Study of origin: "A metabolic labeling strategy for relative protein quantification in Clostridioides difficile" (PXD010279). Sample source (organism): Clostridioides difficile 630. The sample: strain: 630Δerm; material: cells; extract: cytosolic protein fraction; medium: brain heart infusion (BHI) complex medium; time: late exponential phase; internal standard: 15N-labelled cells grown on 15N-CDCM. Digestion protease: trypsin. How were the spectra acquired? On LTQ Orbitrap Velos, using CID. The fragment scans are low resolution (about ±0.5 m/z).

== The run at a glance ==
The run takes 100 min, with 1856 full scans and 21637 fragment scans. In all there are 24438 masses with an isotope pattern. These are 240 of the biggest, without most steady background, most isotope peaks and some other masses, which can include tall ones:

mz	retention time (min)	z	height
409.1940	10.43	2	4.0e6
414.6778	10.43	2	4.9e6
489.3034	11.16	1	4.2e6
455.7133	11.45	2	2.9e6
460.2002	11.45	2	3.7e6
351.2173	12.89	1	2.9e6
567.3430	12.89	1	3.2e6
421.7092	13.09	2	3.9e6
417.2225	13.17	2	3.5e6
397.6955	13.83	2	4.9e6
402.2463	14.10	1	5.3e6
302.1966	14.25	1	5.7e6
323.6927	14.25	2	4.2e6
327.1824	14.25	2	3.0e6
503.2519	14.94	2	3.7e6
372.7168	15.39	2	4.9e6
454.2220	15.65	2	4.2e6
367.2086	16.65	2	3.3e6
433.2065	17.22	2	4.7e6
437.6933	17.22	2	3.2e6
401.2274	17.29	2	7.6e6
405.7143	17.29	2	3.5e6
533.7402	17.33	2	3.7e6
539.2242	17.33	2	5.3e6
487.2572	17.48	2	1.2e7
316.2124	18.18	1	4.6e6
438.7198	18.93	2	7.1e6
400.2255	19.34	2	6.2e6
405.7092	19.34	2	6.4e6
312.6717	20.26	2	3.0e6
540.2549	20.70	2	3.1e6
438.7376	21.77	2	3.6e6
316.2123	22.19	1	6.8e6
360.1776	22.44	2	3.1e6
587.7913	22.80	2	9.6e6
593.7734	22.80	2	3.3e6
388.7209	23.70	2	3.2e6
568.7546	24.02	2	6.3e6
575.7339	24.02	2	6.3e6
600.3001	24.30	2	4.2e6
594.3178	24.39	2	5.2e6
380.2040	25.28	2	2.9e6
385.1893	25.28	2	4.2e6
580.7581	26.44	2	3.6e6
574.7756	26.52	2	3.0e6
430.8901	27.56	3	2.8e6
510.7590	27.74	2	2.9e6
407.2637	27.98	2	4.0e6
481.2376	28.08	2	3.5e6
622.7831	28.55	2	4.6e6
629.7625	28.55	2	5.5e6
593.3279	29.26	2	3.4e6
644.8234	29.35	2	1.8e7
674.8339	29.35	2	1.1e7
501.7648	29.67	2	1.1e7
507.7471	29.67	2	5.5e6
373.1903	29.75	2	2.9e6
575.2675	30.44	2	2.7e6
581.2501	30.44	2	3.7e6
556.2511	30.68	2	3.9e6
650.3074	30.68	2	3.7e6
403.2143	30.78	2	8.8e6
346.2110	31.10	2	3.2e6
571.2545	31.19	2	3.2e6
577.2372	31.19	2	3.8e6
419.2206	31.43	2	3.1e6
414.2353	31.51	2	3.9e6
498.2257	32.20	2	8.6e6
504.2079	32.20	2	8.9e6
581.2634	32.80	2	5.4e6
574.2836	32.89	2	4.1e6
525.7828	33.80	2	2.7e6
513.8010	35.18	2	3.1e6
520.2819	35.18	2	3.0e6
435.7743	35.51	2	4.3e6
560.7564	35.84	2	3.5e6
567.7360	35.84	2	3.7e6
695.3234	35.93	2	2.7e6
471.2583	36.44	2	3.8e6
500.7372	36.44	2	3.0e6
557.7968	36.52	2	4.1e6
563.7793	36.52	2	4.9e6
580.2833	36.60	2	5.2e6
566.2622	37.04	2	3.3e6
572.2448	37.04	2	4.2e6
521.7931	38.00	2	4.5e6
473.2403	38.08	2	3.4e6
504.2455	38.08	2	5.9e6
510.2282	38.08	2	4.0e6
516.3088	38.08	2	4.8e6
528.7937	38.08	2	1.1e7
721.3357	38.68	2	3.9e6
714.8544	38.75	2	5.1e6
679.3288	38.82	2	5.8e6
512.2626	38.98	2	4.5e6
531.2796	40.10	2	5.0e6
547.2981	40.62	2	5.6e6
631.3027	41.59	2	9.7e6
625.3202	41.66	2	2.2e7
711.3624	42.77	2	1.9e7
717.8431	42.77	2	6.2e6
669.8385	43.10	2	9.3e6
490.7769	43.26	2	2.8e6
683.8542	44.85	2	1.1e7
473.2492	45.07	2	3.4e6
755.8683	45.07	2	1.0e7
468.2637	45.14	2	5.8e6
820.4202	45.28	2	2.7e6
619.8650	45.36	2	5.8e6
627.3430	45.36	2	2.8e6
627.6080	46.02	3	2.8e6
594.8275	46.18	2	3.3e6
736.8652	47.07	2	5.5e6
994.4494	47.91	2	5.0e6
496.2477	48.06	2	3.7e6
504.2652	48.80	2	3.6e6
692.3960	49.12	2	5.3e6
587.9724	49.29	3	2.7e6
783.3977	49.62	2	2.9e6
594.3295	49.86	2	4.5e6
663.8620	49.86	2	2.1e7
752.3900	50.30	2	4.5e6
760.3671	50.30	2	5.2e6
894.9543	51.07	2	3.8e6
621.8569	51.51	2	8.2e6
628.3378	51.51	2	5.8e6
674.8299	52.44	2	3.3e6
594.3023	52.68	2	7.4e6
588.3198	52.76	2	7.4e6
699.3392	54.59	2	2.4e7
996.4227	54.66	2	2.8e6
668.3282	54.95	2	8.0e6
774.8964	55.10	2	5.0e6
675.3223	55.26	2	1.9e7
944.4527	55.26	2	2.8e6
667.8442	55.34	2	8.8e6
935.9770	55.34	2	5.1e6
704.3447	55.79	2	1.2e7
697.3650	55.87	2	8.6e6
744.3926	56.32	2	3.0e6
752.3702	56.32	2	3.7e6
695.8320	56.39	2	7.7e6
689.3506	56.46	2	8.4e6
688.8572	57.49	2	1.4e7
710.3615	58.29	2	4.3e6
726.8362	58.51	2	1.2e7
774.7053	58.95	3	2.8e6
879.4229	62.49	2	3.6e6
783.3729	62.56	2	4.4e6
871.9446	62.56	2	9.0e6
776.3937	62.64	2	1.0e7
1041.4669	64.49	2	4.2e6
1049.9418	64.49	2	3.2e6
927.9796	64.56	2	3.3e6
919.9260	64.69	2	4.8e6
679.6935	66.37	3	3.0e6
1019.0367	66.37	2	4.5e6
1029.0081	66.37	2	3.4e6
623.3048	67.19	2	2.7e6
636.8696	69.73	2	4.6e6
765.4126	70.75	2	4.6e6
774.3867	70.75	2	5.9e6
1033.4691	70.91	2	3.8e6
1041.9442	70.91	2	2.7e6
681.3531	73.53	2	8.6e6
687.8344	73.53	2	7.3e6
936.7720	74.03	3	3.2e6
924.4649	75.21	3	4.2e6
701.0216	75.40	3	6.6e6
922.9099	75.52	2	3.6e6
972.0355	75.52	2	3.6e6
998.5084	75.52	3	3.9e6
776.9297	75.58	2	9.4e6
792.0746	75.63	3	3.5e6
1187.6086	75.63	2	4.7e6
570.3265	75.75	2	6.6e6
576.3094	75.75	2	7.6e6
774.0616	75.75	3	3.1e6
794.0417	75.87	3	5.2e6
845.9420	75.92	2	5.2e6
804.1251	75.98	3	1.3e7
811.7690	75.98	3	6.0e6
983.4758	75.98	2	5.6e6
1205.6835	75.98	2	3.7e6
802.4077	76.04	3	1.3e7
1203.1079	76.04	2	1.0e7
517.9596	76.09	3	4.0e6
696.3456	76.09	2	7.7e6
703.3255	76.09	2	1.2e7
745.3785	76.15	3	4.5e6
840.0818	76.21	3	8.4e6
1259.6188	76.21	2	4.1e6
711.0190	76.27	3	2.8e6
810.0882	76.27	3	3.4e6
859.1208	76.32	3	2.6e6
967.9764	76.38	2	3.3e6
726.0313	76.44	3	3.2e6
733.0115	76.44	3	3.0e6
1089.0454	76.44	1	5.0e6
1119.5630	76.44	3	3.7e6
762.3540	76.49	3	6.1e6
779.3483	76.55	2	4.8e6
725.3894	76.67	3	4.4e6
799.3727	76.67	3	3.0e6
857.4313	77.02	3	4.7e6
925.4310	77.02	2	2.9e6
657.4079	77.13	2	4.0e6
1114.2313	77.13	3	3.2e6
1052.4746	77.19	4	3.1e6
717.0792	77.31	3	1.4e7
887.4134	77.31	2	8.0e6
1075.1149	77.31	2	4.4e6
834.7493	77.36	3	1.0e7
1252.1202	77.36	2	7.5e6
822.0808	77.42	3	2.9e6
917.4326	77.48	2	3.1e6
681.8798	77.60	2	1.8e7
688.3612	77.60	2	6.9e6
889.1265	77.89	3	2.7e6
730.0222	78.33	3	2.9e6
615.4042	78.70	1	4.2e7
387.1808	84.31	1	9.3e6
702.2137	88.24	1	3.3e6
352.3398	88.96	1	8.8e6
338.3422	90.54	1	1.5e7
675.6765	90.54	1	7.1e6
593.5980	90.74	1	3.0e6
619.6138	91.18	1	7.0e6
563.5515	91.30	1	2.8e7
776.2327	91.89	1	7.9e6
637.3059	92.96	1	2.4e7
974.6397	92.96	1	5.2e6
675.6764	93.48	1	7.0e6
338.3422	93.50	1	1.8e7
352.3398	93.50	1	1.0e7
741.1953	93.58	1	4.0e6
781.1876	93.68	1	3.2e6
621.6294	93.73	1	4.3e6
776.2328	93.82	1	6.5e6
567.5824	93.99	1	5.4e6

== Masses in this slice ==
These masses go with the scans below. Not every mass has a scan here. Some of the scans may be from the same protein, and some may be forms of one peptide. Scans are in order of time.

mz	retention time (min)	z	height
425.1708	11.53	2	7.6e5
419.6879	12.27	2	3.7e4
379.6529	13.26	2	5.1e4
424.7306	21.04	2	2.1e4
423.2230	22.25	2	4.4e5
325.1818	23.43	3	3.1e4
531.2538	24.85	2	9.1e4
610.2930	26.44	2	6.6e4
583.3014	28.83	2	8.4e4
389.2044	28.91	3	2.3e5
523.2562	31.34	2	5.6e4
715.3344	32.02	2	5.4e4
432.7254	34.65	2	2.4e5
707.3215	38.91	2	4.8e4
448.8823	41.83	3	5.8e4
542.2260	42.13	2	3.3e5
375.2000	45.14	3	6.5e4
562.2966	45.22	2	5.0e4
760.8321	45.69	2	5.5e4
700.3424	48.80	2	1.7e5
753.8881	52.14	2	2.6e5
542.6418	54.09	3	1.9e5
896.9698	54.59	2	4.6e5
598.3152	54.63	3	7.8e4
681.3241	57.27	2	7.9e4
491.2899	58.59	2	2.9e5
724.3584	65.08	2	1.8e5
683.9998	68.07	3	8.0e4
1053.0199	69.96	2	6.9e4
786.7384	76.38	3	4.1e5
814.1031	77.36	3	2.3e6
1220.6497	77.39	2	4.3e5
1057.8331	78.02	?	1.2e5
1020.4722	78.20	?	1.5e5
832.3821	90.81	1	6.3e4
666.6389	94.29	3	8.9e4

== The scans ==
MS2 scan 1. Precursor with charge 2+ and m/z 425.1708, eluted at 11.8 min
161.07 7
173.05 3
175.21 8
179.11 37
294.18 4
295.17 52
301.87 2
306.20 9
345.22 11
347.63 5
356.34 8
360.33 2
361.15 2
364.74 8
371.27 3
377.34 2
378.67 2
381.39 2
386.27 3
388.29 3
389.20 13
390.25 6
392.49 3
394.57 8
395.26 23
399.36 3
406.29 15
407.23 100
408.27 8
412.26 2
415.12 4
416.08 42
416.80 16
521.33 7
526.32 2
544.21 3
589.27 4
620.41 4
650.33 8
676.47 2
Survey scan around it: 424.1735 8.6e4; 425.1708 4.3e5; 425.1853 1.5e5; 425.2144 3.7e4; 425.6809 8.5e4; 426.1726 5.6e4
Peak identities: -
Proposed sequence: unknown

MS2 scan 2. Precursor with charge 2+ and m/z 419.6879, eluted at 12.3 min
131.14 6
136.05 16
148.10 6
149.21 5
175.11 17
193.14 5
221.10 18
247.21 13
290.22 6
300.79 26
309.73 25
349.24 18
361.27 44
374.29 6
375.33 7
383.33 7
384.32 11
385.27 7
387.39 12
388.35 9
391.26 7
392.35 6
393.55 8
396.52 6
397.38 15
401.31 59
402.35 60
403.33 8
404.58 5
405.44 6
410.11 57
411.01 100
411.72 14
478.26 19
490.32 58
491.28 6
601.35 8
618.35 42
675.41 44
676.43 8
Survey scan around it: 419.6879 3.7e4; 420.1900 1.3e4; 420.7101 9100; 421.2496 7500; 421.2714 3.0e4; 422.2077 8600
Peak identities:
175.11	y1
193.14	a2
221.10	b2
300.79	y5-H2O 2+
309.73	y5 2+
349.24	b3
361.27	y3
411.01	p-H2O 2+
478.26	b4
490.32	y4
491.28	y4 isotope
601.35	y5-NH3
618.35	y5
675.41	y6
676.43	y6 isotope
Proposed sequence: YGQEGER - almost certain

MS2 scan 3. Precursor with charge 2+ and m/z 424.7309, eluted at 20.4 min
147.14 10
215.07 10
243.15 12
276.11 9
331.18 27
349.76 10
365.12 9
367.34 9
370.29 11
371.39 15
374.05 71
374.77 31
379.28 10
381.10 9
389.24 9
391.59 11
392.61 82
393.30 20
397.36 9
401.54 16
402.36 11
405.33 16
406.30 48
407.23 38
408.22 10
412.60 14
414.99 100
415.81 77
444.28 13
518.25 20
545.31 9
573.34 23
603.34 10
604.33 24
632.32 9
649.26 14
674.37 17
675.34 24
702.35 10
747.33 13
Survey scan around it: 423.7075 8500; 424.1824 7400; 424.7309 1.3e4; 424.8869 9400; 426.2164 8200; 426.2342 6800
Peak identities:
147.14	y1
276.11	b2
331.18	y3
405.33	b3
444.28	y4
518.25	b4
573.34	y5
674.37	a6
702.35	b6
Proposed sequence: M[Oxidation]KEIPSK - highly likely

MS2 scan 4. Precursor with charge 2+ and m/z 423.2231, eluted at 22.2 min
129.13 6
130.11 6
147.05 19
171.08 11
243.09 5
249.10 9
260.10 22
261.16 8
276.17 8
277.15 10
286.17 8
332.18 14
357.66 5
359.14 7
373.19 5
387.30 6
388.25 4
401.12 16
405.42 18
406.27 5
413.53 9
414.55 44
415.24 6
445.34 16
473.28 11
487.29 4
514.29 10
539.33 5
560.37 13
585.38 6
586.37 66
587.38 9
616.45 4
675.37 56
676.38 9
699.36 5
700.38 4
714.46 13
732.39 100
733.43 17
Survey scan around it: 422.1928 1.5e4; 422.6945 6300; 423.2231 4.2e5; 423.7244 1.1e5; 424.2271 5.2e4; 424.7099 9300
Peak identities:
129.13	y1-H2O
130.11	y1-NH3
147.05	y1
171.08	b2
243.09	y2-H2O
261.16	y2
286.17	b3
332.18	y3
357.66	y7-H2O 2+
373.19	a4
401.12	b4
414.55	p-H2O 2+
445.34	y4
514.29	b5
560.37	y5
585.38	b6
675.37	y6
676.38	y6 isotope
699.36	b7
714.46	y7-H2O
732.39	y7
733.43	y7 isotope
Proposed sequence: IGDDIANK - almost certain

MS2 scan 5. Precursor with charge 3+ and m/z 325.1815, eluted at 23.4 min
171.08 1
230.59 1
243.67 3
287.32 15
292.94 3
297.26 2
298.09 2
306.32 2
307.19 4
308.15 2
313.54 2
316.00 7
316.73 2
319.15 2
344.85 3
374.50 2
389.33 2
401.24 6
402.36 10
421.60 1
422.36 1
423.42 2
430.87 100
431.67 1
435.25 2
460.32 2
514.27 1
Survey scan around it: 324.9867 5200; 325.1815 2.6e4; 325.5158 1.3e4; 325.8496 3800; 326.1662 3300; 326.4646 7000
Compared with scan 4, this peptide measures about 128.09 Da heavier. Recurring here: that scan's b4. Moved by the same mass: scan 4's y2 to 389.33 (y3 here), y3 to 460.32 (y4 here).
Peak identities:
287.32	y5 2+
344.85	y6 2+
389.33	y3
401.24	b4
402.36	y7 2+
430.87	y8 2+
460.32	y4
Proposed sequence: IGDDIANKK - almost certain

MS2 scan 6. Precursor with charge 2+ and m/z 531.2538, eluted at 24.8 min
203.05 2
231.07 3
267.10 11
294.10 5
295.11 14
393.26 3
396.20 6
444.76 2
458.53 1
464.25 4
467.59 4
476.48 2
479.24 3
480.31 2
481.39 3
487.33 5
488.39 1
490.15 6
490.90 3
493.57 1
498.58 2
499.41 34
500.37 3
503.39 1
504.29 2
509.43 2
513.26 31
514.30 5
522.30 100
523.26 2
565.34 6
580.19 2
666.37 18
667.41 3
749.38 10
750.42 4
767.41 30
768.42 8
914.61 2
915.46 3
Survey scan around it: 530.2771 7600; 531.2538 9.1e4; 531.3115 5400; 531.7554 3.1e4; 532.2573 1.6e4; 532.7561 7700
Peak identities:
267.10	a2
294.10	y2
295.11	b2
393.26	y3
396.20	b3
464.25	y4
479.24	b4-H2O
522.30	p-H2O 2+
565.34	y5
666.37	y6
667.41	y6 isotope
749.38	y7-H2O
767.41	y7
768.42	b7
915.46	b8
Proposed sequence: M[Oxidation]FTTTAVM[Oxidation]K - almost certain

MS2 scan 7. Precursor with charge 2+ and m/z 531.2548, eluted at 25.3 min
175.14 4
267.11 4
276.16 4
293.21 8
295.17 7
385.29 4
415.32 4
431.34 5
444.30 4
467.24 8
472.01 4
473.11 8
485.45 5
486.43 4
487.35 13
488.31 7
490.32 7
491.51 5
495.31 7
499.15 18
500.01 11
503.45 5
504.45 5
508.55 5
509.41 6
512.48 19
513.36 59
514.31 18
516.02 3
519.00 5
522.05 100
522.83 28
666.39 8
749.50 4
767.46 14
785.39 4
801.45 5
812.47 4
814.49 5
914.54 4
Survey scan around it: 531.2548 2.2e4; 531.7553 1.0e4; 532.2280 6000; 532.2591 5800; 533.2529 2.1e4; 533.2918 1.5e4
The same precursor as scan 6. The peaks in common include that scan's b2, y6 and y7.
Peak identities:
267.11	a2
276.16	y2-H2O
295.17	b2
522.05	p-H2O 2+
666.39	y6
749.50	y7-H2O
767.46	y7
914.54	y8
Proposed sequence: M[Oxidation]FTTTAVM[Oxidation]K - highly likely

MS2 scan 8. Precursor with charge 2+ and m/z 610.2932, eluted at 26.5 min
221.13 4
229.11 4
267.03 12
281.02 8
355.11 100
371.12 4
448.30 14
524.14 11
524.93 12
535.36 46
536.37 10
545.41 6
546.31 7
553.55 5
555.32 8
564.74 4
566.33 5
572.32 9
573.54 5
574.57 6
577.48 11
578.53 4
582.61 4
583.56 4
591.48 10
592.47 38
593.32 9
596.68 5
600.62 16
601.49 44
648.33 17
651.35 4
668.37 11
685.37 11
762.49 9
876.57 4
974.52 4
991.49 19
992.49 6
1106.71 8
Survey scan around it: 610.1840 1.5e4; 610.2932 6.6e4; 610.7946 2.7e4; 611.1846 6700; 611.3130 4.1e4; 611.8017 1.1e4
Peak identities:
229.11	b2
448.30	y4
535.36	y5
536.37	y5 isotope
555.32	b5-NH3
572.32	b5
601.49	p-H2O 2+
648.33	y6
668.37	b6-NH3
685.37	b6
762.49	y7
876.57	y8
991.49	y9
992.49	y9 isotope
Proposed sequence: IDDNNISN[Deamidated]SVK - highly likely

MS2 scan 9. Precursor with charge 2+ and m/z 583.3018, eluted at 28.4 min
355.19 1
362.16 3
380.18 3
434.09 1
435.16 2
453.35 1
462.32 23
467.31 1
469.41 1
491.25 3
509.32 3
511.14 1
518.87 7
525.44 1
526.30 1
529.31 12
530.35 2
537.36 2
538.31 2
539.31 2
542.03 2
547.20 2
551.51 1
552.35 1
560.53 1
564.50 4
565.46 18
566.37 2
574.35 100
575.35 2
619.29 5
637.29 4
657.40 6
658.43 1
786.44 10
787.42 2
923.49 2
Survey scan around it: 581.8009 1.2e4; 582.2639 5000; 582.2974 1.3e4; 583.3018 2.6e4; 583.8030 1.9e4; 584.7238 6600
Peak identities:
362.16	b3-H2O
380.18	b3
462.32	y8 2+
491.25	b4-H2O
509.32	b4
518.87	y9 2+
529.31	y5
530.35	y5 isotope
574.35	p-H2O 2+
619.29	b5-H2O
637.29	b5
657.40	y6
658.43	y6 isotope
786.44	y7
787.42	y7 isotope
Proposed sequence: EIHEQPTGVR - almost certain

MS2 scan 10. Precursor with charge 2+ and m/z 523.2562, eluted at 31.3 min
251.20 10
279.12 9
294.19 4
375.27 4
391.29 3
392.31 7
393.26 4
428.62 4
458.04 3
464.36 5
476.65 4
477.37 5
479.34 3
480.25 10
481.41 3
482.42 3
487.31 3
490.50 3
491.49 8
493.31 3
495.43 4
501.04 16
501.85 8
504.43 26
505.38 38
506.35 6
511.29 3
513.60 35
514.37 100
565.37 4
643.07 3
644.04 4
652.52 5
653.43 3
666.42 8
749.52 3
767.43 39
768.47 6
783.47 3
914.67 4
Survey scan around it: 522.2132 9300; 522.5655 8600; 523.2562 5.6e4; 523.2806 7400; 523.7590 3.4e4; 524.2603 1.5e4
Relative to scan 6, the neutral mass is about 16.00 Da lighter. Shared peaks include that scan's y2, y3, y4, y5, y6 and y7. Shifted by that mass: scan 6's b2 to 279.12.
Peak identities:
251.20	a2
279.12	b2
294.19	y2
393.26	y3
464.36	y4
514.37	p-H2O 2+
565.37	y5
666.42	y6
749.52	y7-H2O
767.43	y7
768.47	y7 isotope
914.67	y8
Proposed sequence: MFTTTAVM[Oxidation]K - almost certain

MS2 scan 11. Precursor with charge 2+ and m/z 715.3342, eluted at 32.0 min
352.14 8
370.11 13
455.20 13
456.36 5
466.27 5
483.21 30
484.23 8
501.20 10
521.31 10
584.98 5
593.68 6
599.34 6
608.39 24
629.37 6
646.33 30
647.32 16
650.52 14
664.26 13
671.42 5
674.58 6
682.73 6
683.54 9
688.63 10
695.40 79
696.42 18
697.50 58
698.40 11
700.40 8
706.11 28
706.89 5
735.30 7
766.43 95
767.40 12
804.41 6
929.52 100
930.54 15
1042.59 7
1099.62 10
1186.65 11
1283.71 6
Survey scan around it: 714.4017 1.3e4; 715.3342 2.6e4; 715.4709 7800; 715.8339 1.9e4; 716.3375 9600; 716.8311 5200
Peak identities:
370.11	b4-H2O
483.21	b5-H2O
501.20	b5
521.31	y4
584.98	y11-H2O 2+
608.39	y5
646.33	b6-H2O
664.26	b6
695.40	y6
696.42	y6 isotope
735.30	b7
766.43	y7
767.40	y7 isotope
804.41	b8-H2O
929.52	y8
930.54	y8 isotope
1042.59	y9
1099.62	y10
1186.65	y11
Proposed sequence: ENSGLYASSNM[Oxidation]IK - almost certain

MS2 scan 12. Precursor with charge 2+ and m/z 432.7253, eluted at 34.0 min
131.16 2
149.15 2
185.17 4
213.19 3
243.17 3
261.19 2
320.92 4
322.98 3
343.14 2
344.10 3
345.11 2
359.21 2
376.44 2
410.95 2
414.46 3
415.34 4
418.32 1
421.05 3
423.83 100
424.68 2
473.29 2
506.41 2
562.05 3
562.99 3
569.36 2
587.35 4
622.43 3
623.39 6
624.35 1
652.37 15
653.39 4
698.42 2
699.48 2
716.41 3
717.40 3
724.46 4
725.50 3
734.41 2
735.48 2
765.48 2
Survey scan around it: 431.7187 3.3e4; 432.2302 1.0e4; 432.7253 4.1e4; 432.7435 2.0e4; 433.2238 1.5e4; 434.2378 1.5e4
Peak identities: -
Proposed sequence: no reliable match

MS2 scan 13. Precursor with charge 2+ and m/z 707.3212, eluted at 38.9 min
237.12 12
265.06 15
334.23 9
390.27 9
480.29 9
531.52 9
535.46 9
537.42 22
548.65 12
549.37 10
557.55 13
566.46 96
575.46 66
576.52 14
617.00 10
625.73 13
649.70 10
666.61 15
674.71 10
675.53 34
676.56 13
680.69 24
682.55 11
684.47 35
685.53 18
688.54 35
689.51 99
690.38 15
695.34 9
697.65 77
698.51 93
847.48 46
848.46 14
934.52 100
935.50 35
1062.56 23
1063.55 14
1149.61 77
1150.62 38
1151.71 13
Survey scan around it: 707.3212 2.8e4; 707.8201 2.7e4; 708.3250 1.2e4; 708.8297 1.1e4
Peak identities:
237.12	a2
265.06	b2
334.23	b3-H2O
390.27	y4
480.29	b4
537.42	y5
549.37	b5-H2O
575.46	y10 2+
617.00	y11-H2O 2+
684.47	y6
685.53	y6 isotope
698.51	p-H2O 2+
847.48	y7
848.46	y7 isotope
934.52	y8
935.50	y8 isotope
1062.56	y9
1063.55	y9 isotope
1149.61	y10
1150.62	y10 isotope
Proposed sequence: YTSQSYM[Oxidation]FGSVK - almost certain

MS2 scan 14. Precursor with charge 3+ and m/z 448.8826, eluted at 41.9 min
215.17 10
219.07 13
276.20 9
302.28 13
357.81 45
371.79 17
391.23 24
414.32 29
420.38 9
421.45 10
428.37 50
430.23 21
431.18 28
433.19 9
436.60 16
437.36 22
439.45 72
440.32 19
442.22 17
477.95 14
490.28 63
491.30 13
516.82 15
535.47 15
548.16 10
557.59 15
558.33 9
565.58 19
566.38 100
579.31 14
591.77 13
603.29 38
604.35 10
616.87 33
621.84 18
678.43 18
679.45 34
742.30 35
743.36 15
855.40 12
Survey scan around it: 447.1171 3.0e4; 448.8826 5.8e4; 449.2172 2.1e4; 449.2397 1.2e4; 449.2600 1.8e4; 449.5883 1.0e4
Peak identities:
276.20	y2
302.28	y5 2+
371.79	b6 2+
391.23	y3
428.37	b7 2+
477.95	b8 2+
490.28	y4
491.30	y4 isotope
535.47	b9 2+
579.31	b5
603.29	y5
604.35	y5 isotope
742.30	b6
743.36	b6 isotope
855.40	b7
Proposed sequence: N[Deamidated]GKDYYLVDEK - highly likely

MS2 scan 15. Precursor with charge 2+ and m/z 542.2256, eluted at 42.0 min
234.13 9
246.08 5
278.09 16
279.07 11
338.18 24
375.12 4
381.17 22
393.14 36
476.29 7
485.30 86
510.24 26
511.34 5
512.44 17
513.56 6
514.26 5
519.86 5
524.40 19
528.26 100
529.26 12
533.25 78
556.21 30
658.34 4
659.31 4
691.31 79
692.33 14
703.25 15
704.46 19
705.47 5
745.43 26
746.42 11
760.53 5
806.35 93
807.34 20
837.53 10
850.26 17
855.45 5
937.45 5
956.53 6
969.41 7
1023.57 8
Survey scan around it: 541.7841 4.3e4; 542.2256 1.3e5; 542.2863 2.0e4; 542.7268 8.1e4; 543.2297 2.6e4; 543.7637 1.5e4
Peak identities:
234.13	y2
278.09	b3
375.12	b4-H2O
381.17	y3
393.14	b4
476.29	y7-H2O 2+
485.30	y7 2+
510.24	y4-H2O
511.34	y4-H2O isotope
528.26	y4
529.26	y4 isotope
533.25	p-H2O 2+
556.21	b5
691.31	y5
692.33	y5 isotope
703.25	b6
806.35	y6
807.34	y6 isotope
850.26	b7
937.45	b8
969.41	y7
Proposed sequence: GGYDYFM[Oxidation]SK - almost certain

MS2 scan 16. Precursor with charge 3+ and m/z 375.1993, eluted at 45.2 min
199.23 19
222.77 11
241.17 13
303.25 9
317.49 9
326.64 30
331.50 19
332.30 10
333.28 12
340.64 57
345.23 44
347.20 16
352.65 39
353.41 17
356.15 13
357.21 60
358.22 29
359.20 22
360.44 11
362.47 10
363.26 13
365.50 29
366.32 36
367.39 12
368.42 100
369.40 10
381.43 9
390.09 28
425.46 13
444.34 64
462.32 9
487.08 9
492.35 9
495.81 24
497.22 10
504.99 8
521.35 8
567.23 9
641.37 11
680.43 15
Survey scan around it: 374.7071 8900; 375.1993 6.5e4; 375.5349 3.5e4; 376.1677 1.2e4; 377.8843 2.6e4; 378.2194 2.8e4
Peak identities:
340.64	b6 2+
345.23	y3
444.34	y4
567.23	b5
680.43	b6
Proposed sequence: EHGNELVAVR - highly likely

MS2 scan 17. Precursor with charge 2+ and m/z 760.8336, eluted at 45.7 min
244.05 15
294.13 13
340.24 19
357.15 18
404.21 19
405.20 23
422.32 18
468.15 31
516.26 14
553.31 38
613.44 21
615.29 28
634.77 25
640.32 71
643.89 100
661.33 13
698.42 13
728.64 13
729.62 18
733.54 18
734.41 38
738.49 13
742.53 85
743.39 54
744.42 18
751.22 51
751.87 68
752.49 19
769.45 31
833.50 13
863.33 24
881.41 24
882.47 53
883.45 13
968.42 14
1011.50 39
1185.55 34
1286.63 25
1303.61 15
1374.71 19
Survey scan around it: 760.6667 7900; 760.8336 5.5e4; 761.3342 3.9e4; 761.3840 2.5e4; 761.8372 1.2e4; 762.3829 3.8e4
Peak identities:
553.31	y5
640.32	y6
643.89	y11 2+
734.41	b6-H2O
751.87	p-H2O 2+
769.45	y7
863.33	b7-H2O
881.41	b7
882.47	y8
883.45	y8 isotope
968.42	b8
1011.50	y9
1185.55	y10
1286.63	y11
1303.61	b11
1374.71	b12
Proposed sequence: SFTC[Propionamide]ELESN[Deamidated]GYAK - highly likely

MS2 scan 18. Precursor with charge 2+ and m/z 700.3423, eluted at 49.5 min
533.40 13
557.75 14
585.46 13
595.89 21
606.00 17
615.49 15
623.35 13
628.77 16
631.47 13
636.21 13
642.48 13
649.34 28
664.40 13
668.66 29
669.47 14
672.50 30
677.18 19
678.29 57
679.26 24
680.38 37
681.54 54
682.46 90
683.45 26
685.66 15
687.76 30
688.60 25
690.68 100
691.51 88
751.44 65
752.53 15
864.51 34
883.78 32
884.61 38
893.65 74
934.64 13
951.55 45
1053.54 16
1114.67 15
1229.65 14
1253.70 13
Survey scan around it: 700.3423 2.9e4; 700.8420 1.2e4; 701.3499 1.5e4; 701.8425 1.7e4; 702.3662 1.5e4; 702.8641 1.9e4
Peak identities:
533.40	y5
557.75	y10 2+
615.49	y11 2+
631.47	b6-H2O
649.34	b6
680.38	y6
751.44	y7
752.53	y7 isotope
864.51	y8
951.55	y9
1053.54	b10
1114.67	y10
1229.65	y11
1253.70	b12
Proposed sequence: GIDYSLAM[Oxidation]EGSLK - almost certain

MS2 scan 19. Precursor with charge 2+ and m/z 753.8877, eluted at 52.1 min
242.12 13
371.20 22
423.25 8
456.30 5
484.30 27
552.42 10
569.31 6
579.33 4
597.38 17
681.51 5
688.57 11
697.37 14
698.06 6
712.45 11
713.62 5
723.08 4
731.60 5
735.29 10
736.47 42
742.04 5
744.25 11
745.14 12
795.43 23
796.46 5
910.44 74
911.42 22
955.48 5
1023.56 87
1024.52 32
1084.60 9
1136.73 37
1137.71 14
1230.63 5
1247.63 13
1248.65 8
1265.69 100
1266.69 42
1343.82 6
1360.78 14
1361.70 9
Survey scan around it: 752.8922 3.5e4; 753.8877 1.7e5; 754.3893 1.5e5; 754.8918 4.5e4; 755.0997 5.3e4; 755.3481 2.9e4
Peak identities:
242.12	b2
371.20	b3
423.25	y3
456.30	a4
484.30	b4
552.42	y4
579.33	b5-H2O
597.38	b5
681.51	y5
688.57	y11-H2O 2+
697.37	y11 2+
712.45	b6
713.62	b6 isotope
745.14	p-H2O 2+
795.43	y6
796.46	y6 isotope
910.44	y7
911.42	y7 isotope
955.48	b8
1023.56	y8
1024.52	y8 isotope
1084.60	b9
1136.73	y9
1137.71	y9 isotope
1230.63	b10-NH3
1247.63	b10
1265.69	y10
1266.69	y10 isotope
1343.82	b11-NH3
1360.78	b11
1361.70	b11 isotope
Proposed sequence: IQEILDNEEYIK - almost certain

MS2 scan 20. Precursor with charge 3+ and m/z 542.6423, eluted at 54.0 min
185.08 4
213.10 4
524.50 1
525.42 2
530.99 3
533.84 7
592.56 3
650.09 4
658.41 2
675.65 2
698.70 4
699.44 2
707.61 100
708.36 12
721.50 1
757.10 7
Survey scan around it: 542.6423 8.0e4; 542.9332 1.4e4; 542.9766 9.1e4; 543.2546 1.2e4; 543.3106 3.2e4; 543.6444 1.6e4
Peak identities:
185.08	a2
213.10	b2
525.42	y5-H2O
592.56	y11 2+
650.09	y12 2+
658.41	y6
707.61	y13 2+
757.10	y14 2+
Proposed sequence: LVDDGKLNLDTPVVK - highly likely

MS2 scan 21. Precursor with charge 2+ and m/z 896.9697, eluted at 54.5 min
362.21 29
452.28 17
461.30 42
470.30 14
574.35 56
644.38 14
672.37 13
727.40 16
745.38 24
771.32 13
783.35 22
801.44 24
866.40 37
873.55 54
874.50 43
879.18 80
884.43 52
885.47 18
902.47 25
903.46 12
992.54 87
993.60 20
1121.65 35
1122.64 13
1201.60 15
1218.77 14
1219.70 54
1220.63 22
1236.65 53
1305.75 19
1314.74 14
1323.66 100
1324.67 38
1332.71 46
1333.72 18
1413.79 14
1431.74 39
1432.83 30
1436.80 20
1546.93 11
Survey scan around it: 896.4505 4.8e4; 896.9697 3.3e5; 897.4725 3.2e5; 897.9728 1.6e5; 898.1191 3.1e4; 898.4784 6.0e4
Peak identities:
362.21	y3
452.28	b5-H2O
461.30	y4
470.30	b5
574.35	y5
644.38	a7
672.37	b7
745.38	y14-H2O 2+
783.35	b8-H2O
801.44	b8
884.43	b9-H2O
885.47	b9-H2O isotope
902.47	b9
903.46	b9 isotope
992.54	y9
993.60	y9 isotope
1121.65	y10
1122.64	y10 isotope
1201.60	b12-H2O
1219.70	b12
1220.63	b12 isotope
1236.65	y11
1305.75	y12-H2O
1314.74	b13-H2O
1323.66	y12
1324.67	y12 isotope
1332.71	b13
1333.72	b13 isotope
1413.79	b14-H2O
1431.74	b14
1432.83	b14 isotope
1436.80	y13
Proposed sequence: ATLALSDETPGYIVNTK - almost certain

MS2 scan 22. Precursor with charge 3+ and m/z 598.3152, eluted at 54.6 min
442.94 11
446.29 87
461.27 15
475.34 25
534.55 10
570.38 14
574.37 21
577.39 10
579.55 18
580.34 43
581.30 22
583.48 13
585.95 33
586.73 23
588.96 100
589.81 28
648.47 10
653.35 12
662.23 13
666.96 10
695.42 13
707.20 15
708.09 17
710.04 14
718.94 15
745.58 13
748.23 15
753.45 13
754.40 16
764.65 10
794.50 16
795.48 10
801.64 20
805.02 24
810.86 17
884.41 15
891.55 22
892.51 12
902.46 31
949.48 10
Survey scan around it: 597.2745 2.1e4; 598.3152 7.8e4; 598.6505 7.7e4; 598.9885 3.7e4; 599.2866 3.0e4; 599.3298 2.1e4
The same neutral mass as scan 21, in a different charge state and at about the same time. Shared peaks include that scan's b9, y4 and y5.
Peak identities:
442.94	b9-H2O 2+
446.29	y8 2+
461.27	y4
574.37	y5
666.96	b13 2+
718.94	y13 2+
754.40	y14 2+
794.50	y7
795.48	y7 isotope
810.86	y15 2+
891.55	y8
892.51	y8 isotope
902.46	b9
Proposed sequence: ATLALSDETPGYIVNTK - almost certain

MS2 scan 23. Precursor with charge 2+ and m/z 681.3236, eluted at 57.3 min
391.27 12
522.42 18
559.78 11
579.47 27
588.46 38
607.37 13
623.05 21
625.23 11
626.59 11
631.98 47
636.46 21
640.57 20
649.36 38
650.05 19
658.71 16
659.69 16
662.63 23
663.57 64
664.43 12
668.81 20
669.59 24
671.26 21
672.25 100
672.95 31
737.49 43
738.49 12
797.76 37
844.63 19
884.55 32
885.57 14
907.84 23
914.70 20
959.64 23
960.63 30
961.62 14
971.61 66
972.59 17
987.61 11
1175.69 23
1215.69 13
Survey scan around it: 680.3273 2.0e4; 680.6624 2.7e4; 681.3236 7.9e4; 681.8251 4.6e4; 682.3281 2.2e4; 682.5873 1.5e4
Peak identities:
391.27	b4
522.42	y4
559.78	y9 2+
588.46	y10 2+
607.37	b6-H2O
623.05	y11-H2O 2+
625.23	b6
631.98	y11 2+
636.46	y5
672.25	p-H2O 2+
737.49	y6
738.49	y6 isotope
884.55	y7
885.57	y7 isotope
971.61	y8
972.59	y8 isotope
987.61	b9
1175.69	y10
1215.69	b11
Proposed sequence: VSGM[Oxidation]SFTNFLDK - almost certain

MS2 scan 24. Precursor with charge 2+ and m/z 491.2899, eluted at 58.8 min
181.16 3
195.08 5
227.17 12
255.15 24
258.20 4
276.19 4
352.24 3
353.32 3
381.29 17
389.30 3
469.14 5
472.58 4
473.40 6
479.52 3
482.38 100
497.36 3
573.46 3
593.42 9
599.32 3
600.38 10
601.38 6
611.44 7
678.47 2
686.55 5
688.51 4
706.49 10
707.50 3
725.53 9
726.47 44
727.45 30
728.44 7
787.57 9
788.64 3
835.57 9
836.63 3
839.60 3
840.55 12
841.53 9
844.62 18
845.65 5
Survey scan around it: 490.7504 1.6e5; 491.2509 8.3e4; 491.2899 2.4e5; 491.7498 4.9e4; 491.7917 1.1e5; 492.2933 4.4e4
Peak identities:
195.08	b2
258.20	y2-H2O
276.19	y2
381.29	a4
389.30	y3
482.38	p-H2O 2+
573.46	y5
593.42	b6
678.47	a7
686.55	y6
688.51	b7-H2O
706.49	b7
707.50	b7 isotope
787.57	y7
788.64	y7 isotope
835.57	b8
836.63	b8 isotope
844.62	y8
845.65	y8 isotope
Proposed sequence: HGTIALIEK - almost certain

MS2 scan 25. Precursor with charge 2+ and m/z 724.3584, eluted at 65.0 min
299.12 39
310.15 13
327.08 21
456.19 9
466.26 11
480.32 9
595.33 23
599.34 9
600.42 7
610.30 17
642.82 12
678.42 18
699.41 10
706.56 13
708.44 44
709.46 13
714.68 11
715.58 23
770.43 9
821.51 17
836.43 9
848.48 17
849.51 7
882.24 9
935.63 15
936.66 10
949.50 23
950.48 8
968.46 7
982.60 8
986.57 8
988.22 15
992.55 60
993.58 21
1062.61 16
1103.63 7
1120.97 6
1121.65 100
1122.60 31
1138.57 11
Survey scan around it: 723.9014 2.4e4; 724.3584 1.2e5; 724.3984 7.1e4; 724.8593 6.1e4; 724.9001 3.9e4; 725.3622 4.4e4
Peak identities:
299.12	a2
310.15	y2
327.08	b2
456.19	b3
480.32	y4
595.33	y5
599.34	a5
610.30	b5-NH3
642.82	y11 2+
708.44	y6
709.46	y6 isotope
715.58	p-H2O 2+
821.51	y7
836.43	b7-NH3
935.63	y8
936.66	y8 isotope
968.46	b8
992.55	y9
993.58	y9 isotope
1103.63	y10-H2O
1121.65	y10
1122.60	y10 isotope
1138.57	b10
Proposed sequence: YYEGNLLDAVYK - almost certain

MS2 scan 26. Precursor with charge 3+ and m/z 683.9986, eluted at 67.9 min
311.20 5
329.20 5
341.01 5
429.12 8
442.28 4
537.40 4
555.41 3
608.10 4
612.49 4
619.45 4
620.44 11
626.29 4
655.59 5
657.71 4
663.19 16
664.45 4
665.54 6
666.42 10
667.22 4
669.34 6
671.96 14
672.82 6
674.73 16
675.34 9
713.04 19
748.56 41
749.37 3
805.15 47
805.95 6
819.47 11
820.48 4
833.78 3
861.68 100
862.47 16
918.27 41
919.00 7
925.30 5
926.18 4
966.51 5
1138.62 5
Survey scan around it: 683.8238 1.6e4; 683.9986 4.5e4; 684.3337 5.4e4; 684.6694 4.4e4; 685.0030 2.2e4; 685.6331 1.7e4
Peak identities:
311.20	b3-H2O
329.20	b3
442.28	b4
555.41	b5
612.49	y16 3+
626.29	b6
655.59	y11 2+
713.04	y12 2+
748.56	y13 2+
805.15	y14 2+
861.68	y15 2+
918.27	y16 2+
Proposed sequence: NTILLADNDSYGHDNFLK - highly likely

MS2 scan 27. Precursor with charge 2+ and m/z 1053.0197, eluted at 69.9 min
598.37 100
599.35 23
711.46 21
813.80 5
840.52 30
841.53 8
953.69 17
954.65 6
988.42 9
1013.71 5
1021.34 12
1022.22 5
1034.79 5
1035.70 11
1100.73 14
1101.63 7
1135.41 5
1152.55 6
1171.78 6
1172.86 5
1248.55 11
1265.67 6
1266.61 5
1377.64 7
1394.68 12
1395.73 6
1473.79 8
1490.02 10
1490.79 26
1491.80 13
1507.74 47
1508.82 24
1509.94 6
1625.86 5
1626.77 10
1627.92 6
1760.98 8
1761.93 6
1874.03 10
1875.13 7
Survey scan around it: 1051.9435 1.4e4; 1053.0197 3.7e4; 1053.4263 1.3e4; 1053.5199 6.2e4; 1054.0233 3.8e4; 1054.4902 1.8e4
Peak identities:
598.37	y6
599.35	y6 isotope
711.46	y7
840.52	y8
841.53	y8 isotope
953.69	y9
954.65	y9 isotope
988.42	b9-NH3
1100.73	y10
1101.63	y10 isotope
1135.41	b10-NH3
1152.55	b10
1171.78	y11
1172.86	y11 isotope
1248.55	b11-NH3
1265.67	b11
1266.61	b11 isotope
1377.64	b12-NH3
1394.68	b12
1395.73	b12 isotope
1490.79	b13-NH3
1491.80	b13-NH3 isotope
1507.74	b13
1508.82	b13 isotope
1760.98	b16
1761.93	b16 isotope
1874.03	b17
1875.13	b17 isotope
Proposed sequence: IM[Oxidation]DENNSNAFIEIPGVIGR - highly likely

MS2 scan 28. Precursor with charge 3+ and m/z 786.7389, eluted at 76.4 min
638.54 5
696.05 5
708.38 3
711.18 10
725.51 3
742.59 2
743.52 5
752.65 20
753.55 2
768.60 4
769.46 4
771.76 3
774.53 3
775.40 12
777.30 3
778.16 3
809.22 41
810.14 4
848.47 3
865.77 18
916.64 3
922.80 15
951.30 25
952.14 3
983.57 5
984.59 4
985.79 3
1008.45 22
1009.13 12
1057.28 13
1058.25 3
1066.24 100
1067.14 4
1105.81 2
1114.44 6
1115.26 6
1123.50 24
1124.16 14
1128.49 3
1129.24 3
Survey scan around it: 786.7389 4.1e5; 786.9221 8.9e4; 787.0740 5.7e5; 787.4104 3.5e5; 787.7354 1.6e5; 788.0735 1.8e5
Peak identities:
638.54	y11 2+
696.05	y12 2+
752.65	y13 2+
809.22	y14 2+
848.47	y7
865.77	y15 2+
922.80	y16 2+
951.30	y17 2+
1008.45	y18 2+
1123.50	y20 2+
Proposed sequence: LDDNGNIILDSINISKEDLEK - almost certain

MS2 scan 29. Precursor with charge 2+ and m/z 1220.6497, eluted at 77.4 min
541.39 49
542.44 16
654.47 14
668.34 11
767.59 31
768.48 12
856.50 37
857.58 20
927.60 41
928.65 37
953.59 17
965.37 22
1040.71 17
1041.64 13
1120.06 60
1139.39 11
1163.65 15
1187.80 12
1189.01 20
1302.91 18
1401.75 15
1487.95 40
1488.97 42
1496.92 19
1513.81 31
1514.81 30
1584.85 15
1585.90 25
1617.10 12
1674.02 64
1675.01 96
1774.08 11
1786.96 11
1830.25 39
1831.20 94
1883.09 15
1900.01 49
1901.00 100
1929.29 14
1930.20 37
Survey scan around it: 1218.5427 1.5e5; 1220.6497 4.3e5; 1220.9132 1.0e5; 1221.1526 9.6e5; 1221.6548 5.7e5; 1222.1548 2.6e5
Peak identities:
541.39	y5
542.44	y5 isotope
654.47	y6
668.34	b7
767.59	b8
768.48	b8 isotope
856.50	y8
857.58	y8 isotope
927.60	y9
953.59	b10
965.37	y19 2+
1040.71	y10
1041.64	y10 isotope
1120.06	y22 2+
1187.80	y11
1487.95	y14
1488.97	y14 isotope
1496.92	b15-NH3
1513.81	b15
1514.81	b15 isotope
1584.85	b16
1617.10	y15
1674.02	y16
1786.96	b18
1830.25	y18
1883.09	b19-NH3
1900.01	b19
1929.29	y19
Proposed sequence: DSPLVVGVGEGENFIASDIPALLK - almost certain

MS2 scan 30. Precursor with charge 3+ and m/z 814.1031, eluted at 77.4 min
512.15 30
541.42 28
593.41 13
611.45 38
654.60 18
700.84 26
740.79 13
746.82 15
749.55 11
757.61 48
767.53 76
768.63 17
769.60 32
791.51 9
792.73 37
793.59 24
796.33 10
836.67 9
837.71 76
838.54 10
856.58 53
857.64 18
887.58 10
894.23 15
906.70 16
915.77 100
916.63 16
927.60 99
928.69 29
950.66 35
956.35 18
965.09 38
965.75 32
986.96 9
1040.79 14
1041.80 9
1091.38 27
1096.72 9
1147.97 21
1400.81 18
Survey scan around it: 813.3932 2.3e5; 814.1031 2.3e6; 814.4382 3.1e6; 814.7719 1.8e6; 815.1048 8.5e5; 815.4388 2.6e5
The same neutral mass as scan 29, in a different charge state and at about the same time. Recurring here: scan 29's b8, y5, y6, y8, y9, y10 and y19 2+.
Peak identities:
541.42	y5
593.41	b6-H2O
611.45	b6
654.60	y6
700.84	b14 2+
749.55	b8-H2O
757.61	b15 2+
767.53	b8
768.63	b8 isotope
769.60	y7
792.73	b16 2+
836.67	b17 2+
837.71	y16 2+
856.58	y8
857.64	y8 isotope
894.23	b18 2+
906.70	y18-H2O 2+
915.77	y18 2+
927.60	y9
928.69	y9 isotope
950.66	b19 2+
965.09	y19 2+
1040.79	y10
1041.80	y10 isotope
1091.38	b22 2+
1147.97	b23 2+
1400.81	b14
Proposed sequence: DSPLVVGVGEGENFIASDIPALLK - highly likely

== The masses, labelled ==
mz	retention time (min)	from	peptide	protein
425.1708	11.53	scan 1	unlabelled	-
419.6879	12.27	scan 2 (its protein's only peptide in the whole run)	YGQEGER	rpsH (rests on one peptide)
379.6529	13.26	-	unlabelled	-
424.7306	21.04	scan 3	M[Oxidation]KEIPSK	glmS
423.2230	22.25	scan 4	IGDDIANK	cwp20
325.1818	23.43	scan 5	IGDDIANKK	cwp20
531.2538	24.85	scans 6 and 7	M[Oxidation]FTTTAVM[Oxidation]K	cwp20
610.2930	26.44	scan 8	IDDNNISN[Deamidated]SVK	cwp20
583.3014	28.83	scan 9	EIHEQPTGVR	glmS
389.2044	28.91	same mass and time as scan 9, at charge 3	EIHEQPTGVR	glmS
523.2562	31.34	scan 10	MFTTTAVM[Oxidation]K	cwp20
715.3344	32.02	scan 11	ENSGLYASSNM[Oxidation]IK	cwp20
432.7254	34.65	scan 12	unlabelled	-
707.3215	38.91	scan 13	YTSQSYM[Oxidation]FGSVK	cwp20
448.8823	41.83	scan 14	N[Deamidated]GKDYYLVDEK	cwp20
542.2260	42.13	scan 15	GGYDYFM[Oxidation]SK	glmS
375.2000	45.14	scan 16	EHGNELVAVR	glmS
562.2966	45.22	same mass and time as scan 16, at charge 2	EHGNELVAVR	glmS
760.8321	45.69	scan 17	SFTC[Propionamide]ELESN[Deamidated]GYAK	cwp20
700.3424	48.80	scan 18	GIDYSLAM[Oxidation]EGSLK	glmS
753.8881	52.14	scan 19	IQEILDNEEYIK	glmS
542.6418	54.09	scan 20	LVDDGKLNLDTPVVK	cwp20
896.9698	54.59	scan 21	ATLALSDETPGYIVNTK	cwp20
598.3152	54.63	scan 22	ATLALSDETPGYIVNTK	cwp20
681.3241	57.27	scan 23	VSGM[Oxidation]SFTNFLDK	cwp20
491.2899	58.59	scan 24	HGTIALIEK	glmS
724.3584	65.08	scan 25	YYEGNLLDAVYK	glmS
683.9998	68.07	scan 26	NTILLADNDSYGHDNFLK	cwp20
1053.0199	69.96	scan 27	IM[Oxidation]DENNSNAFIEIPGVIGR	cwp20
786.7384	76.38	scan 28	LDDNGNIILDSINISKEDLEK	glmS
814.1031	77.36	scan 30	DSPLVVGVGEGENFIASDIPALLK	glmS
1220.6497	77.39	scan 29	DSPLVVGVGEGENFIASDIPALLK	glmS
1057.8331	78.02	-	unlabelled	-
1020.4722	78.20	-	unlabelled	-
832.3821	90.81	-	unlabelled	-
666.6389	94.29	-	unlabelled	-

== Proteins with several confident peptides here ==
- Scans 3, 9, 15, 16, 18, 19, 24, 25, 28, 29 and 30: 10 peptides of Glutamine--fructose-6-phosphate aminotransferase [isomerizing] (glmS, Q18CK9). These scans cover residues 138-149, 166-175, 177-200, 248-266, 273-293, 439-457, 475-487 and 506-514 of its 610 residues.
- Scans 4, 5, 6, 7, 8, 10, 11, 13, 14, 17, 20, 21, 22, 23, 26 and 27: 13 peptides of Cell surface protein putative penicillin-binding protein cwp20 (cwp20, Q18BY9). These scans cover residues 120-143, 177-194, 226-237, 431-443, 520-530, 537-595, 632-644 and 648-656 of its 1007 residues.